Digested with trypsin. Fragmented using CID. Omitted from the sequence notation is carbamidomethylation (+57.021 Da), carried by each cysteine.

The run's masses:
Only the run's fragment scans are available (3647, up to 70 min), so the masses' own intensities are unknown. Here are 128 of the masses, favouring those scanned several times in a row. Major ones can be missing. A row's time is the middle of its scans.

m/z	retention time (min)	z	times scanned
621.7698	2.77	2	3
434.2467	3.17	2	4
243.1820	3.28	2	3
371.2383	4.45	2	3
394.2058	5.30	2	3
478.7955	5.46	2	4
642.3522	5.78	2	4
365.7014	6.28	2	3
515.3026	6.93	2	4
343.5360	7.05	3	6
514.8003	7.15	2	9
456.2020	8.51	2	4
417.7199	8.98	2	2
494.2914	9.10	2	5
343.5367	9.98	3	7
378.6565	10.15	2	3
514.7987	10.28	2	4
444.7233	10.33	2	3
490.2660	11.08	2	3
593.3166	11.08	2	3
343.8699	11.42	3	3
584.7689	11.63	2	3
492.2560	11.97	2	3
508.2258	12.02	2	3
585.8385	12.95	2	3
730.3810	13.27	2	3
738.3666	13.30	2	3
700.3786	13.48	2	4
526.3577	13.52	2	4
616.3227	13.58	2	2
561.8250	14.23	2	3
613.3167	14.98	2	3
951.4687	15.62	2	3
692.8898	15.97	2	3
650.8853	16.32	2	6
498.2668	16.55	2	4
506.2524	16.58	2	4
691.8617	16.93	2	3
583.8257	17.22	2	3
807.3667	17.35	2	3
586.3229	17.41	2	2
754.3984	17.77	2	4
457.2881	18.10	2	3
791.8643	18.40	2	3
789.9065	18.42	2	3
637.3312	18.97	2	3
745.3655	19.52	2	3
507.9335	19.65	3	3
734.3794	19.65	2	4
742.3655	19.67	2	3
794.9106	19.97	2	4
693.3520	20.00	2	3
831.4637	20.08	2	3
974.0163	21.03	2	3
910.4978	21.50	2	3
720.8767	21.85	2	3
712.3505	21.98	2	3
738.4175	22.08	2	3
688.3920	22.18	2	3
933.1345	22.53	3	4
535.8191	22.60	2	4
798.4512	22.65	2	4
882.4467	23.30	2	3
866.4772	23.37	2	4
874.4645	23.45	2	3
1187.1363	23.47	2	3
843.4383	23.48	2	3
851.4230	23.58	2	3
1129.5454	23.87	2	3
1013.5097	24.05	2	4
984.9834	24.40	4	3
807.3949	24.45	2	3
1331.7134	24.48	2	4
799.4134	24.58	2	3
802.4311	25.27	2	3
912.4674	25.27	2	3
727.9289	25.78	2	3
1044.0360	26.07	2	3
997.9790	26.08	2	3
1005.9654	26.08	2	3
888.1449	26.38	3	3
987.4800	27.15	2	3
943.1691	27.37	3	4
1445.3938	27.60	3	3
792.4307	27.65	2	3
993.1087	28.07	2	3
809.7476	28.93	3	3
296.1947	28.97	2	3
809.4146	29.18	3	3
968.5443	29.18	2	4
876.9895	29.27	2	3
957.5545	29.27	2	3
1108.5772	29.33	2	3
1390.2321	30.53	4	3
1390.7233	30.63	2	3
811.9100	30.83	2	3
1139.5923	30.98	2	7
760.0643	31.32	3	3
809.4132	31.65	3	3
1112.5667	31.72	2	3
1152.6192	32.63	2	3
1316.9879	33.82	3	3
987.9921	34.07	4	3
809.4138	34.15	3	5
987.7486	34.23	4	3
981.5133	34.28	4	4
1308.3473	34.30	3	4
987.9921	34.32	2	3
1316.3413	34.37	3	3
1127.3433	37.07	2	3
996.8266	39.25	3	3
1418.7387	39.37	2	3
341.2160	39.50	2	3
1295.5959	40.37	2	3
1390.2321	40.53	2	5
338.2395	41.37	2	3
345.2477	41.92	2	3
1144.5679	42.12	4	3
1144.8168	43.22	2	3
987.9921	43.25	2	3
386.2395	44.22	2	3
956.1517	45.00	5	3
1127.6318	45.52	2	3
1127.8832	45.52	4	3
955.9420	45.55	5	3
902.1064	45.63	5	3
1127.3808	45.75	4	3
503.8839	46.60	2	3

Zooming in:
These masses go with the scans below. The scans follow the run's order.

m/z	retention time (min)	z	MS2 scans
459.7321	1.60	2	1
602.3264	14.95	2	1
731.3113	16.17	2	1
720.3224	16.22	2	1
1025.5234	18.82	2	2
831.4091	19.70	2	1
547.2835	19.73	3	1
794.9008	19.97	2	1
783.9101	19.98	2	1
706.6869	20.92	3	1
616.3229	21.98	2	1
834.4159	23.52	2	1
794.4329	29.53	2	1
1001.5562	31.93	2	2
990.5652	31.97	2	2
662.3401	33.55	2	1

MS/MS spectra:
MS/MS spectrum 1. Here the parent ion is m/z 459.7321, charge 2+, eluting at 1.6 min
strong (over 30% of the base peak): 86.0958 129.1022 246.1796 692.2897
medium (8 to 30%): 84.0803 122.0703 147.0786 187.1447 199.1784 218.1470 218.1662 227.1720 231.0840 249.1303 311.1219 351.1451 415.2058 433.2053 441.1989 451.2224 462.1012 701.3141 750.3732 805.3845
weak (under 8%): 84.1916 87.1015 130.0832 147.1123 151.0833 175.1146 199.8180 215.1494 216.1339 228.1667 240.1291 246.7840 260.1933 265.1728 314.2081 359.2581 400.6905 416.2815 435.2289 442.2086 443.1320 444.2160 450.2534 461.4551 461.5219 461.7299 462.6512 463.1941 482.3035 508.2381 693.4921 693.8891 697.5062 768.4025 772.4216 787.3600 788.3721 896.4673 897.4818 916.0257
Fragment matches: 147.11 is y1, 218.15 is y2, 692.29 is y6, 805.38 is y7, 227.17 is b2, 701.31 is b6, 129.10 is y1-H2O, 130.08 is y1-NH3, 787.36 is y7-H2O, 199.18 is a2, 451.22 is prec-NH3^2+, 84.08 is immonium K-NH3, 86.10 is immonium L/I
Possible identities:
#1 LIGEHEAK + a sodium ion in place of a proton (+21.982 Da) (site open) (confidence 0.90)

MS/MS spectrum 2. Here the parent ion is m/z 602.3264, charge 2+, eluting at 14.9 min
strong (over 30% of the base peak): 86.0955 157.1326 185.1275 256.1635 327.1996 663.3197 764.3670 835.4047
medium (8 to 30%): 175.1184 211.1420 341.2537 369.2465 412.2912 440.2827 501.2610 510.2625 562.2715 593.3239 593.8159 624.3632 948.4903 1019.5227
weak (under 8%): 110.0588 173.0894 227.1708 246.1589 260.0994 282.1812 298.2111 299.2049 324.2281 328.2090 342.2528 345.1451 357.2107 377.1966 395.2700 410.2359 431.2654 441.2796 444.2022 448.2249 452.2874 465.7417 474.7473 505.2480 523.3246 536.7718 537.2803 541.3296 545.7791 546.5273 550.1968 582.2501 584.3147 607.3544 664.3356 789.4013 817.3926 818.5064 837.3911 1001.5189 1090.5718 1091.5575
Fragment matches: 175.12 is y1, 246.16 is y2, 377.20 is y3, 505.25 is y4, 562.27 is y5, 663.32 is y6, 764.37 is y7, 835.40 is y8, 948.49 is y9, 474.75 is y9^2+, 1019.52 is y10, 510.26 is y10^2+, 1090.57 is y11, 545.78 is y11^2+, 185.13 is b2, 256.16 is b3, 369.25 is b4, 440.28 is b5, 541.33 is b6, 817.39 is y8-H2O, 465.74 is y9-H2O^2+, 1001.52 is y10-H2O, 501.26 is y10-H2O^2+, 536.77 is y11-H2O^2+, 523.32 is b6-H2O, 624.36 is b7-H2O, 157.13 is a2, 341.25 is a4, 412.29 is a5, 593.32 is prec-H2O^2+, 593.82 is prec-NH3^2+, 173.09 is AT internal, 327.20 is AALA internal, 357.21 is ALAT internal, 86.10 is immonium L/I
Possible identities:
#1 IAALATTGQMAR (confidence 0.99)

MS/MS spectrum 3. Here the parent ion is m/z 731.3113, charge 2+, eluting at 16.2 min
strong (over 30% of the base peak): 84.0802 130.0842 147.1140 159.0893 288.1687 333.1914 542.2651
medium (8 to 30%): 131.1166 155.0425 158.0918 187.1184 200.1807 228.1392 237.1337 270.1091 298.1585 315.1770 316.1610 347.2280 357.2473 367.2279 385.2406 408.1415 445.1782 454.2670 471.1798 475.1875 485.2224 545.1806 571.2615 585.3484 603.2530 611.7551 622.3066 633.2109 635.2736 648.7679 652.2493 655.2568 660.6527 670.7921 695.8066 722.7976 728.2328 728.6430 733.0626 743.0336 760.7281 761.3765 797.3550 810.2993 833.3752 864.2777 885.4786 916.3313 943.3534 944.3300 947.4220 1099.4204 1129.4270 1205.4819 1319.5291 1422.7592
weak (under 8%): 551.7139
Fragment matches: 147.11 is y1, 333.19 is y2, 833.38 is y6, 947.42 is y7, 603.25 is y9^2+, 1319.53 is y10, 695.81 is y11^2+, 943.35 is b8, 1129.43 is b10, 130.08 is y1-NH3, 316.16 is y2-NH3, 722.80 is prec-NH3^2+, 84.08 is immonium K-NH3, 159.09 is immonium W
Possible identities:
#1 AANEENYESVWK with a sodium ion in place of a proton (+21.982 Da); the site is not settled (confidence 0.90)

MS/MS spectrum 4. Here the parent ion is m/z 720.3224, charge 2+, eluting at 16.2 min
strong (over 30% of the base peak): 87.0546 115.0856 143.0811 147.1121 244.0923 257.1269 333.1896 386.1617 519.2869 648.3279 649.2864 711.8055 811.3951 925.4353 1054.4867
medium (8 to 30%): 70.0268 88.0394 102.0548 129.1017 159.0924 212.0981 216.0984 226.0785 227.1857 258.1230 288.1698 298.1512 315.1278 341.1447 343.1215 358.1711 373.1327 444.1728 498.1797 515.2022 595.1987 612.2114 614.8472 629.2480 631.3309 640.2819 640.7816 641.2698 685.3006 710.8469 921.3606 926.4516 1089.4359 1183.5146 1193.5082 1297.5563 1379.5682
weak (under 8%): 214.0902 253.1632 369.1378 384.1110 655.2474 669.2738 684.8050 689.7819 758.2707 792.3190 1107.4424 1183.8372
Relative to scan 3, the neutral mass is about 21.98 Da lighter. Recurring here: scan 3's y1 and y2. Moved by the same mass: that scan's b8 to 921.36, b10 to 1107.44, y6 to 811.40, y7 to 925.44, y10 to 1297.56.
Fragment matches: 147.11 is y1, 333.19 is y2, 519.29 is y4, 648.33 is y5, 811.40 is y6, 925.44 is y7, 1054.49 is y8, 1183.51 is y9, 1297.56 is y10, 649.29 is y10^2+, 684.81 is y11^2+, 143.08 is b2, 257.13 is b3, 386.16 is b4, 515.20 is b5, 629.25 is b6, 792.32 is b7, 921.36 is b8, 1107.44 is b10, 129.10 is y1-H2O, 640.28 is y10-H2O^2+, 640.78 is y10-NH3^2+, 369.14 is b4-NH3, 498.18 is b5-NH3, 612.21 is b6-NH3, 1089.44 is b10-H2O, 115.09 is a2, 358.17 is a4, 711.81 is prec-NH3^2+, 216.10 is NE-CO internal, 226.08 is NE-H2O internal, 244.09 is NE internal, 315.13 is ANE internal, 373.13 is NEE internal, 444.17 is ANEE internal, 87.05 is immonium N, 102.05 is immonium E, 159.09 is immonium W, 685.30 is y11^2+ M+1
Possible identities:
#1 AANEENYESVWK (confidence 0.99)

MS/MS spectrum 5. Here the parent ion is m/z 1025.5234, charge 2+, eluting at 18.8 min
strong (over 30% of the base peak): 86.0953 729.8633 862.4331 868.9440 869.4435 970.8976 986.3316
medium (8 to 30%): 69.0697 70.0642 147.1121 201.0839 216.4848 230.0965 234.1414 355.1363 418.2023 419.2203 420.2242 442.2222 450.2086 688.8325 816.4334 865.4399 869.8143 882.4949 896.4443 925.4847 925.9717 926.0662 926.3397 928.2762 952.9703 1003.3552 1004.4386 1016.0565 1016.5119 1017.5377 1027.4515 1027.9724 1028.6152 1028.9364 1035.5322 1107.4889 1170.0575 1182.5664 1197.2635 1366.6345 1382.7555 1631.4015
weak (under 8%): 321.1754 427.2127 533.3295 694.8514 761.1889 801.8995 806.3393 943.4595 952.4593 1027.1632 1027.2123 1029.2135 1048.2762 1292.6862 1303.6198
Fragment matches: 147.11 is y1, 234.14 is y2, 321.18 is y3, 533.33 is y5, 1382.76 is y12, 868.94 is y15^2+, 925.48 is y16^2+, 201.08 is b2, 865.44 is b15^2+, 952.46 is b17^2+, 943.46 is b17-H2O^2+, 1016.51 is prec-H2O^2+, 70.06 is immonium P, 86.10 is immonium L/I, 869.44 is y15^2+ M+1
Possible identities:
#1 AEIPPCKEETNLIIVSSK, carrying a sodium ion in place of a proton (+21.982 Da) at an undetermined site (confidence 0.40)

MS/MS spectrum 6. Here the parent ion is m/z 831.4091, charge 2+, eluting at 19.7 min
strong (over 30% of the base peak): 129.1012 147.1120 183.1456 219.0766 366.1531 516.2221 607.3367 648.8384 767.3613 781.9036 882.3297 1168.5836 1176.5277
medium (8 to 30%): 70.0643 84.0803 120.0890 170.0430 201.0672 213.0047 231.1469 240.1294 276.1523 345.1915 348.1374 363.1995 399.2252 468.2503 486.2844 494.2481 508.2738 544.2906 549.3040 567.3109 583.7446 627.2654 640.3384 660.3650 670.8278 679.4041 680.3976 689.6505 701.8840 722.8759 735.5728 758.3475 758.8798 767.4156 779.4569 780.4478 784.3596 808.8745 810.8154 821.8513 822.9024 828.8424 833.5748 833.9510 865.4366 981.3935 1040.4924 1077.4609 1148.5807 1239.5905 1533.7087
Fragment matches: 147.11 is y1, 276.15 is y2, 486.28 is y4, 1168.58 is y10, 648.84 is y11^2+, 219.08 is b2, 366.15 is b3, 494.25 is b4, 1077.46 is b9, 1176.53 is b10, 758.35 is b13^2+, 129.10 is y1-H2O, 640.34 is y11-NH3^2+, 201.07 is b2-H2O, 348.14 is b3-H2O, 822.90 is prec-NH3^2+, 345.19 is SFK-H2O internal, 363.20 is SFK internal, 70.06 is immonium P, 84.08 is immonium K-NH3
Possible identities:
#1 MSFKPVYSDVPIEK + a sodium ion in place of a proton (+21.982 Da) (site open) (confidence 0.90)

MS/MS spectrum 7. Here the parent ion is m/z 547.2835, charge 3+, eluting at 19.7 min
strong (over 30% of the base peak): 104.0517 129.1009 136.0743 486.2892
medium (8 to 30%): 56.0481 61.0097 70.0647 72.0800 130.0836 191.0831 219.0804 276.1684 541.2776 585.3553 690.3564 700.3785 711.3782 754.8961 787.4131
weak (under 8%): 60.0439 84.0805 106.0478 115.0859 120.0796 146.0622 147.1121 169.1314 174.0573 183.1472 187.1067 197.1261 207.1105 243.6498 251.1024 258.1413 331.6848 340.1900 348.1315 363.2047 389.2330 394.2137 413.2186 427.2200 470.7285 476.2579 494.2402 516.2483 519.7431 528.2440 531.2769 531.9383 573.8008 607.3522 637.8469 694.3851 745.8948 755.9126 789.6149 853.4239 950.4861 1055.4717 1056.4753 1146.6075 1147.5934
Against scan 6, the neutral mass is about 21.97 Da lighter. The peaks in common include scan 6's b2, b4, y1 and y4. Moved by the same mass, divided by the ion's charge: that scan's b9 to 1055.47, y10 to 1146.61, y11^2+ to 637.85.
Fragment matches: 147.11 is y1, 389.23 is y3, 486.29 is y4, 243.65 is y4^2+, 585.36 is y5, 700.38 is y6, 787.41 is y7, 394.21 is y7^2+, 950.49 is y8, 1146.61 is y10, 573.80 is y10^2+, 637.85 is y11^2+, 711.38 is y12^2+, 754.90 is y13^2+, 219.08 is b2, 494.24 is b4, 690.36 is b6, 853.42 is b7, 427.22 is b7^2+, 470.73 is b8^2+, 1055.47 is b9, 528.24 is b9^2+, 129.10 is y1-H2O, 130.08 is y1-NH3, 258.14 is y2-H2O, 745.89 is y13-H2O^2+, 348.13 is b3-H2O, 519.74 is b9-NH3^2+, 191.08 is a2, 541.28 is prec-H2O^3+, 169.13 is PV-CO internal, 197.13 is PV internal, 251.10 is YS internal, 276.17 is FK internal, 60.04 is immonium S, 70.06 is immonium P, 72.08 is immonium V, 84.08 is immonium K-NH3, 104.05 is immonium M, 120.08 is immonium F, 136.07 is immonium Y, 1056.48 is b9 M+1
Possible identities:
#1 MSFKPVYSDVPIEK (confidence 0.99)

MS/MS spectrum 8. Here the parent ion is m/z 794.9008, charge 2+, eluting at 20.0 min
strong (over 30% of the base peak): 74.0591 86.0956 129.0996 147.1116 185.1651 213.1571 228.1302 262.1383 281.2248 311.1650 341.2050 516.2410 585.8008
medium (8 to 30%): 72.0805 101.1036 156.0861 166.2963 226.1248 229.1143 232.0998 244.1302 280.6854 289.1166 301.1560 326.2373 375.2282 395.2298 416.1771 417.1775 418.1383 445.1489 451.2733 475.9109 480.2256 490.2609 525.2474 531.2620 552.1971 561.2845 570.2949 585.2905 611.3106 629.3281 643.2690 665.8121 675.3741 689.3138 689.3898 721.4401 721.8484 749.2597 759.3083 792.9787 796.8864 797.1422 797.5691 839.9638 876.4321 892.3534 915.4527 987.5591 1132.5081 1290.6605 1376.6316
Fragment matches: 147.11 is y1, 262.14 is y2, 375.23 is y3, 561.28 is y5, 1132.51 is y10, 1376.63 is y12, 213.16 is b2, 326.24 is b3, 721.85 is b13^2+, 129.10 is y1-H2O, 244.13 is y2-H2O, 185.17 is a2, 72.08 is immonium V, 74.06 is immonium T, 86.10 is immonium L/I
Possible identities:
#1 IVLMPVHTDADIDK plus a sodium ion in place of a proton (+21.982 Da), site not determined (confidence 0.40)

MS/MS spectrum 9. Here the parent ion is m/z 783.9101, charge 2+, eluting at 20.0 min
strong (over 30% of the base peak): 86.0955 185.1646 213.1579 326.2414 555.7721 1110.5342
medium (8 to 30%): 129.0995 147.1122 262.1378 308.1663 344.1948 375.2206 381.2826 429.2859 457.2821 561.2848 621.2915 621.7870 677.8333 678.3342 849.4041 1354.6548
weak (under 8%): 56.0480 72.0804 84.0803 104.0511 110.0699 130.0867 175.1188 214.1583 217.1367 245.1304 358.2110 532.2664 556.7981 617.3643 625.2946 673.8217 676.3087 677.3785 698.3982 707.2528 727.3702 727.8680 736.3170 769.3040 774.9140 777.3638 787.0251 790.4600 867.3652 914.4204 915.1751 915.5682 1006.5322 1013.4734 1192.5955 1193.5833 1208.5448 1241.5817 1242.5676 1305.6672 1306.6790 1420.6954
Fragment matches: 147.11 is y1, 262.14 is y2, 375.22 is y3, 561.28 is y5, 676.31 is y6, 777.36 is y7, 914.42 is y8, 1013.47 is y9, 1110.53 is y10, 555.77 is y10^2+, 1241.58 is y11, 621.29 is y11^2+, 1354.65 is y12, 677.83 is y12^2+, 727.37 is y13^2+, 213.16 is b2, 326.24 is b3, 457.28 is b4, 790.46 is b7, 1006.53 is b9, 1192.60 is b11, 1305.67 is b12, 1420.70 is b13, 130.09 is y1-NH3, 185.16 is a2, 429.29 is a4, 774.91 is prec-H2O^2+, 217.14 is LM-CO internal, 245.13 is LM internal, 72.08 is immonium V, 84.08 is immonium K-NH3, 86.10 is immonium L/I, 104.05 is immonium M, 110.07 is immonium H, 678.33 is y12^2+ M+1, 727.87 is y13^2+ M+1, 1306.68 is b12 M+1
Possible identities:
#1 IVLMPVHTDADIDK (confidence 0.99)

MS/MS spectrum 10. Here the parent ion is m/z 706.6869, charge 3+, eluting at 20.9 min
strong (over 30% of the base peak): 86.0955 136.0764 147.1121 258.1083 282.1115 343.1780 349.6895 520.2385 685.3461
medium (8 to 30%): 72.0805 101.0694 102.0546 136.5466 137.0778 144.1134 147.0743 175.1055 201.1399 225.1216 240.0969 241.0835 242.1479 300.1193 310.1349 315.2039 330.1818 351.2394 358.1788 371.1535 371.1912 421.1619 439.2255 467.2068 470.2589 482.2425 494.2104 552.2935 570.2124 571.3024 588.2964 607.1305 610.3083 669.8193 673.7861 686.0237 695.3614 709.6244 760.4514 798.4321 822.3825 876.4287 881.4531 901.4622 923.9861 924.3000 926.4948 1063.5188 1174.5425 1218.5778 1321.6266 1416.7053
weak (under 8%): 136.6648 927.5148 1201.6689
Fragment matches: 147.11 is y1, 315.20 is y3, 588.30 is y6, 685.35 is y7, 343.18 is y7^2+, 798.43 is y8, 926.49 is y9, 1218.58 is y11, 881.45 is y16^2+, 242.15 is b2, 470.26 is b4, 1063.52 is b9, 225.12 is b2-NH3, 552.29 is b5-NH3, 1174.54 is b10-H2O, 1416.71 is b12-NH3, 240.10 is EQ-H2O internal, 258.11 is EQ internal, 300.12 is PSD internal, 371.15 is PSDA internal, 371.19 is EQL internal, 72.08 is immonium V, 86.10 is immonium L/I, 101.07 is immonium Q, 102.05 is immonium E, 136.08 is immonium Y
Possible identities:
#1 LQDLVETTYEQLPSDAPAK (confidence 0.99)

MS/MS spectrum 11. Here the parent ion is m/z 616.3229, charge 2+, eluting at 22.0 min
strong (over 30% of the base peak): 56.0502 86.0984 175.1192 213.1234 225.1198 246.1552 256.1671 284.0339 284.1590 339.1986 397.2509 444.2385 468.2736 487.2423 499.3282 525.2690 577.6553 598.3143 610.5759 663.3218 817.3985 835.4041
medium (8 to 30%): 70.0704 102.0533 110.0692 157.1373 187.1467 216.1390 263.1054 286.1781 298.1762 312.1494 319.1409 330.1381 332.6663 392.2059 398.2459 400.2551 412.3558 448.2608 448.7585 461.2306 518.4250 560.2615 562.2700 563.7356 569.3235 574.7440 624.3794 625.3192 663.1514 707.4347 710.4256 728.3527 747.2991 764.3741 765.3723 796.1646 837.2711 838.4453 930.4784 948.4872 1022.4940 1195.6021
Against scan 2, the neutral mass is about 27.99 Da heavier. Recurring here: that scan's y1, y2, y5, y6, y7, y8 and y9. Shifted by that mass: that scan's b2 to 213.12, b3 to 284.16, b5 to 468.27, b6 to 569.32.
Fragment matches: 175.12 is y1, 246.16 is y2, 562.27 is y5, 663.32 is y6, 764.37 is y7, 835.40 is y8, 948.49 is y9, 213.12 is b2, 284.16 is b3, 397.25 is b4, 468.27 is b5, 569.32 is b6, 487.24 is y4-H2O, 817.40 is y8-H2O, 930.48 is y9-H2O, 838.45 is b9-NH3, 256.17 is a3, 86.10 is immonium L/I
Possible identities:
#1 (fo)-IAALATTGQMAR (confidence 0.90)

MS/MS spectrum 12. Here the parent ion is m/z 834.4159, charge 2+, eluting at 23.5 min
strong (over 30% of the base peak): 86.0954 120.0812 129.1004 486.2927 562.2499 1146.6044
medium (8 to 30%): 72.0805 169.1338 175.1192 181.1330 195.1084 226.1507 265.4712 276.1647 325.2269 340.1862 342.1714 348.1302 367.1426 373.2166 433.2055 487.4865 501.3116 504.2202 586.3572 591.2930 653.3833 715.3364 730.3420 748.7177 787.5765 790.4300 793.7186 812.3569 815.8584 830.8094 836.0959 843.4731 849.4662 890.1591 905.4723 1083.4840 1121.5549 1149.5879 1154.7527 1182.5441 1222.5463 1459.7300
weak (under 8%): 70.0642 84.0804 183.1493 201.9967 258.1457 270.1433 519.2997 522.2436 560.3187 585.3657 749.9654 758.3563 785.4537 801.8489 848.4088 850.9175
Fragment matches: 486.29 is y4, 585.37 is y5, 1146.60 is y10, 522.24 is b4, 1083.48 is b9, 1182.54 is b10, 258.15 is y2-H2O, 504.22 is b4-H2O, 325.23 is KPV internal, 340.19 is PIE internal, 562.25 is PVYSD internal, 70.06 is immonium P, 72.08 is immonium V, 84.08 is immonium K-NH3, 86.10 is immonium L/I, 120.08 is immonium F
Possible identities:
#1 (fo)-MSFKPVYSDVPIEK (confidence 0.35)

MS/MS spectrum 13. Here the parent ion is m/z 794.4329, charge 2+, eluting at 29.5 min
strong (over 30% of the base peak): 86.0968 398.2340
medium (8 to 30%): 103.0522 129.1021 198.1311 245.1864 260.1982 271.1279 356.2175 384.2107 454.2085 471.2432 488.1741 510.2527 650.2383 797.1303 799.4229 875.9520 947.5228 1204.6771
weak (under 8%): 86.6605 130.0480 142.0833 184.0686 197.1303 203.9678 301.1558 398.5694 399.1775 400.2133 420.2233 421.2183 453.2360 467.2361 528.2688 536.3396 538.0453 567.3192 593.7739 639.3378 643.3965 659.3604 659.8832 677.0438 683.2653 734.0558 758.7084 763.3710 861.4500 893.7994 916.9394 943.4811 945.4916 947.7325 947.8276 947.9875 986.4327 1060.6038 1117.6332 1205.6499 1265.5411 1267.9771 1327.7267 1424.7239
Fragment matches: 260.20 is y2, 536.34 is y4, 947.52 is y8, 1060.60 is y9, 1117.63 is y10, 1204.68 is y11, 271.13 is b2, 384.21 is b3, 471.24 is b4, 528.27 is b5, 129.10 is y1-H2O, 453.24 is b4-H2O, 510.25 is b5-H2O, 1424.72 is b13-NH3, 356.22 is a3, 86.10 is immonium L/I
Possible identities:
#1 (fo)-LEISGLPENAYLLK (confidence 0.90)

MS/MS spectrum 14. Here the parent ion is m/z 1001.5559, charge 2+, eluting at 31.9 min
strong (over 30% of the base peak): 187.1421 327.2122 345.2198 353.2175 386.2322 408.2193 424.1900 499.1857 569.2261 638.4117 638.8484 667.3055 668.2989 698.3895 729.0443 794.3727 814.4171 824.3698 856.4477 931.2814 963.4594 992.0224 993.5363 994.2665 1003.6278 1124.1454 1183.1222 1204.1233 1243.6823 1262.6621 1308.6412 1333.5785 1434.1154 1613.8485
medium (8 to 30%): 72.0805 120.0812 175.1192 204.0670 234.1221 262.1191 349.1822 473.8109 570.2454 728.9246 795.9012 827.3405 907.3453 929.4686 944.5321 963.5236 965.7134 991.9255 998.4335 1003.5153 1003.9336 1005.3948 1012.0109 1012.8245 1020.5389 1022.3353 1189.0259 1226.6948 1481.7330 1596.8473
Fragment matches: 175.12 is y1, 345.22 is y3, 944.53 is y18^2+, 262.12 is b2, 569.23 is b5, 668.30 is b6, 327.21 is y3-H2O, 234.12 is a2, 72.08 is immonium V, 120.08 is immonium F
Possible identities:
#1 NFLGDVIPPGITIVAQAVR, carrying a sodium ion in place of a proton (+21.982 Da) at an undetermined site (confidence 0.35)

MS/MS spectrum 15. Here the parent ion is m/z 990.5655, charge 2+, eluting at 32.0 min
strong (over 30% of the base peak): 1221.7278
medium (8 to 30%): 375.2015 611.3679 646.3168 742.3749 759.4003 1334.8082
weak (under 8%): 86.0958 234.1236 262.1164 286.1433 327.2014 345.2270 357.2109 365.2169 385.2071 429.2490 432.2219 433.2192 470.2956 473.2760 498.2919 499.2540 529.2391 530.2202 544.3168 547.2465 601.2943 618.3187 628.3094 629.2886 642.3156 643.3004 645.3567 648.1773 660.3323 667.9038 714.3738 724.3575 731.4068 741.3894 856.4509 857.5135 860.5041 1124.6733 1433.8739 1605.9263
Fragment matches: 345.23 is y3, 473.28 is y4, 544.32 is y5, 857.51 is y8, 1124.67 is y11, 1221.73 is y12, 611.37 is y12^2+, 1334.81 is y13, 667.90 is y13^2+, 1433.87 is y14, 1605.93 is y16, 262.12 is b2, 375.20 is b3, 432.22 is b4, 547.25 is b5, 646.32 is b6, 759.40 is b7, 856.45 is b8, 529.24 is b5-H2O, 530.22 is b5-NH3, 628.31 is b6-H2O, 629.29 is b6-NH3, 741.39 is b7-H2O, 742.37 is b7-NH3, 234.12 is a2, 618.32 is a6, 731.41 is a7, 365.22 is IPPG internal, 385.21 is LGDV internal, 86.10 is immonium L/I
Possible identities:
#1 NFLGDVIPPGITIVAQAVR (confidence 0.99)

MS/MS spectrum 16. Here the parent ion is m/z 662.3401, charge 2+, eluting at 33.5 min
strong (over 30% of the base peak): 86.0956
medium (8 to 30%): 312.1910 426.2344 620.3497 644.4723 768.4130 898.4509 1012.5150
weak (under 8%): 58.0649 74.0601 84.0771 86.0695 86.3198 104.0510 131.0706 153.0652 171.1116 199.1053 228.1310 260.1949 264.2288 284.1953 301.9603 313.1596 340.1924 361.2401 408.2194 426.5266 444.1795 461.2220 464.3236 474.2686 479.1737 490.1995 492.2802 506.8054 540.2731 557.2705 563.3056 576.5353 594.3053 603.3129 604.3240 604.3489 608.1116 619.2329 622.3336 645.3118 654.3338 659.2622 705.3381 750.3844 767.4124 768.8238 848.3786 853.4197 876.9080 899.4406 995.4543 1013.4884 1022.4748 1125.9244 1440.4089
Fragment matches: 557.27 is y4, 620.35 is b5, 767.41 is b6, 898.45 is b7, 1012.52 is b8, 603.31 is b5-NH3, 750.38 is b6-NH3, 74.06 is a1, 104.05 is immonium M
Possible identities:
#1 TKYARFMNHR (confidence 0.90)

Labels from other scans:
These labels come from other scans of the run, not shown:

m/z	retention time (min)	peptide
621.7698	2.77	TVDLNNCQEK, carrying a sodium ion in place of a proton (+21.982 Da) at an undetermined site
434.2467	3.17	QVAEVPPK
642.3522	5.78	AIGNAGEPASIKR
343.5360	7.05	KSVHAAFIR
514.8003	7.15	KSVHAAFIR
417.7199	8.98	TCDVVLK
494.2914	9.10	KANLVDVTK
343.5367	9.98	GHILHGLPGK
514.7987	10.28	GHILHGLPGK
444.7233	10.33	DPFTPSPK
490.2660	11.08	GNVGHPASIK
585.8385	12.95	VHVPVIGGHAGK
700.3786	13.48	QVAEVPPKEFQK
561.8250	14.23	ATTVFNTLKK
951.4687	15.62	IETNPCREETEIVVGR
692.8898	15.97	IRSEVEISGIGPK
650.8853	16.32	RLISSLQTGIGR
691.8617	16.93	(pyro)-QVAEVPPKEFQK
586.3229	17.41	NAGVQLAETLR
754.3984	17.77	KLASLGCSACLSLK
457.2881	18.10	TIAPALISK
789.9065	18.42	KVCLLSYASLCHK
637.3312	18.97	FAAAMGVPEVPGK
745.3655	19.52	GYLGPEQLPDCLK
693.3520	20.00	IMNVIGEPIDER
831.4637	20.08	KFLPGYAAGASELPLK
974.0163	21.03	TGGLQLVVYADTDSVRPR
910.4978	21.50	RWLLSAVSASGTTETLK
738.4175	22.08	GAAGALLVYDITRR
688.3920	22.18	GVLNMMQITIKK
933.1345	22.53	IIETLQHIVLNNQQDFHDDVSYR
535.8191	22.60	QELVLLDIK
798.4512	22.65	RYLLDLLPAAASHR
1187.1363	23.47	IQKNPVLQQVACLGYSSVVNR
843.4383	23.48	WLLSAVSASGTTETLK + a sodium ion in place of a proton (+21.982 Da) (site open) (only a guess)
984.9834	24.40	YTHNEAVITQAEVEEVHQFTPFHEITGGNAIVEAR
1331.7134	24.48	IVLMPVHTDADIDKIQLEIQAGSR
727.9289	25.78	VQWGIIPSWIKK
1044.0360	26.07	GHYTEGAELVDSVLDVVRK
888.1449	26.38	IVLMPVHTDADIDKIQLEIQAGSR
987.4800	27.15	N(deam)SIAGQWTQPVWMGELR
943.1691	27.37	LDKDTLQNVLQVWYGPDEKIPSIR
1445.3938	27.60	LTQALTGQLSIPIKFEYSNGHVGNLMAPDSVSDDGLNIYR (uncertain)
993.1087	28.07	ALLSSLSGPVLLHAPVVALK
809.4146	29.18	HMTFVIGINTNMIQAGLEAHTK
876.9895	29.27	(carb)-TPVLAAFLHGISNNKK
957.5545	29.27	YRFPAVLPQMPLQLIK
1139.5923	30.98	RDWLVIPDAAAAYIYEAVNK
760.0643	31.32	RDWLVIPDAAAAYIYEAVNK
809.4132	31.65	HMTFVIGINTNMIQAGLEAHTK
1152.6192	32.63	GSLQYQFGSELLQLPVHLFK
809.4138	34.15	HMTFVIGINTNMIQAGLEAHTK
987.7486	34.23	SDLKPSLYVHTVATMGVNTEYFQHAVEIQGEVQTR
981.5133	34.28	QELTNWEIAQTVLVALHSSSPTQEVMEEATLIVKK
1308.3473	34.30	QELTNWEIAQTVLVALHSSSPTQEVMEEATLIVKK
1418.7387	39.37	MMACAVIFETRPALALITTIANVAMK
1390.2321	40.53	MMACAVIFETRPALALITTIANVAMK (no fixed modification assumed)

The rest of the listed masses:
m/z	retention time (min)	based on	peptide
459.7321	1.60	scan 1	LIGEHEAK with a sodium ion in place of a proton (+21.982 Da); the site is not settled
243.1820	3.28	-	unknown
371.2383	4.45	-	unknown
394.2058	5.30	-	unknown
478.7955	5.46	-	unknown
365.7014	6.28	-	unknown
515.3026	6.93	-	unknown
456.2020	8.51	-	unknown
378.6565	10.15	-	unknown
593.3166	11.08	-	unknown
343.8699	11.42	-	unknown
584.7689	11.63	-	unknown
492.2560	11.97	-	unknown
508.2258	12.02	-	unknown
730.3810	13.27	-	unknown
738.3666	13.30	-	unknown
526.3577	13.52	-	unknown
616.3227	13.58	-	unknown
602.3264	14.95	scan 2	IAALATTGQMAR
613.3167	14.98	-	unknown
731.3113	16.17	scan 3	AANEENYESVWK with a sodium ion in place of a proton (+21.982 Da) (unlocalised)
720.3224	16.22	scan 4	AANEENYESVWK
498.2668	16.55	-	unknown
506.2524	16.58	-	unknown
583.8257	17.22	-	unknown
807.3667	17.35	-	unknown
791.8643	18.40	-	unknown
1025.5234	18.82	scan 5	AEIPPCKEETNLIIVSSK with a sodium ion in place of a proton (+21.982 Da); the site is not settled (only a guess)
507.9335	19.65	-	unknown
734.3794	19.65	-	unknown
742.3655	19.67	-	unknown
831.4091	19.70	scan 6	MSFKPVYSDVPIEK with a sodium ion in place of a proton (+21.982 Da); the site is not settled
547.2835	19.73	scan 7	MSFKPVYSDVPIEK
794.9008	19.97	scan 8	IVLMPVHTDADIDK plus a sodium ion in place of a proton (+21.982 Da), site not determined (only a guess)
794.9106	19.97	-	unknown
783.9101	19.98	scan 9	IVLMPVHTDADIDK
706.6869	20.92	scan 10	LQDLVETTYEQLPSDAPAK
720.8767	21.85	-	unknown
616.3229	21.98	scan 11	(fo)-IAALATTGQMAR
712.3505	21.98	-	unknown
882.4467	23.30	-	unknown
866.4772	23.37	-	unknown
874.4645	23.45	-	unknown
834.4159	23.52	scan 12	(fo)-MSFKPVYSDVPIEK (only a guess)
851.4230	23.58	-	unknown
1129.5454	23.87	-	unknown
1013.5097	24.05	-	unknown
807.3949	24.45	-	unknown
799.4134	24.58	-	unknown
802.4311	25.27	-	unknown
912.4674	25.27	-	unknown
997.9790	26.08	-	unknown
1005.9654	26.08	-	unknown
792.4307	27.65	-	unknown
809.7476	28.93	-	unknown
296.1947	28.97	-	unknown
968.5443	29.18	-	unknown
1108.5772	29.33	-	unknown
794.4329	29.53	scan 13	(fo)-LEISGLPENAYLLK
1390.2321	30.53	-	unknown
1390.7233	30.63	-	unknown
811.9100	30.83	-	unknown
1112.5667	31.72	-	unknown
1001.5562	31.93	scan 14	NFLGDVIPPGITIVAQAVR with a sodium ion in place of a proton (+21.982 Da); the site is not settled (only a guess)
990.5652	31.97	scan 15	NFLGDVIPPGITIVAQAVR
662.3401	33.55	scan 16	TKYARFMNHR
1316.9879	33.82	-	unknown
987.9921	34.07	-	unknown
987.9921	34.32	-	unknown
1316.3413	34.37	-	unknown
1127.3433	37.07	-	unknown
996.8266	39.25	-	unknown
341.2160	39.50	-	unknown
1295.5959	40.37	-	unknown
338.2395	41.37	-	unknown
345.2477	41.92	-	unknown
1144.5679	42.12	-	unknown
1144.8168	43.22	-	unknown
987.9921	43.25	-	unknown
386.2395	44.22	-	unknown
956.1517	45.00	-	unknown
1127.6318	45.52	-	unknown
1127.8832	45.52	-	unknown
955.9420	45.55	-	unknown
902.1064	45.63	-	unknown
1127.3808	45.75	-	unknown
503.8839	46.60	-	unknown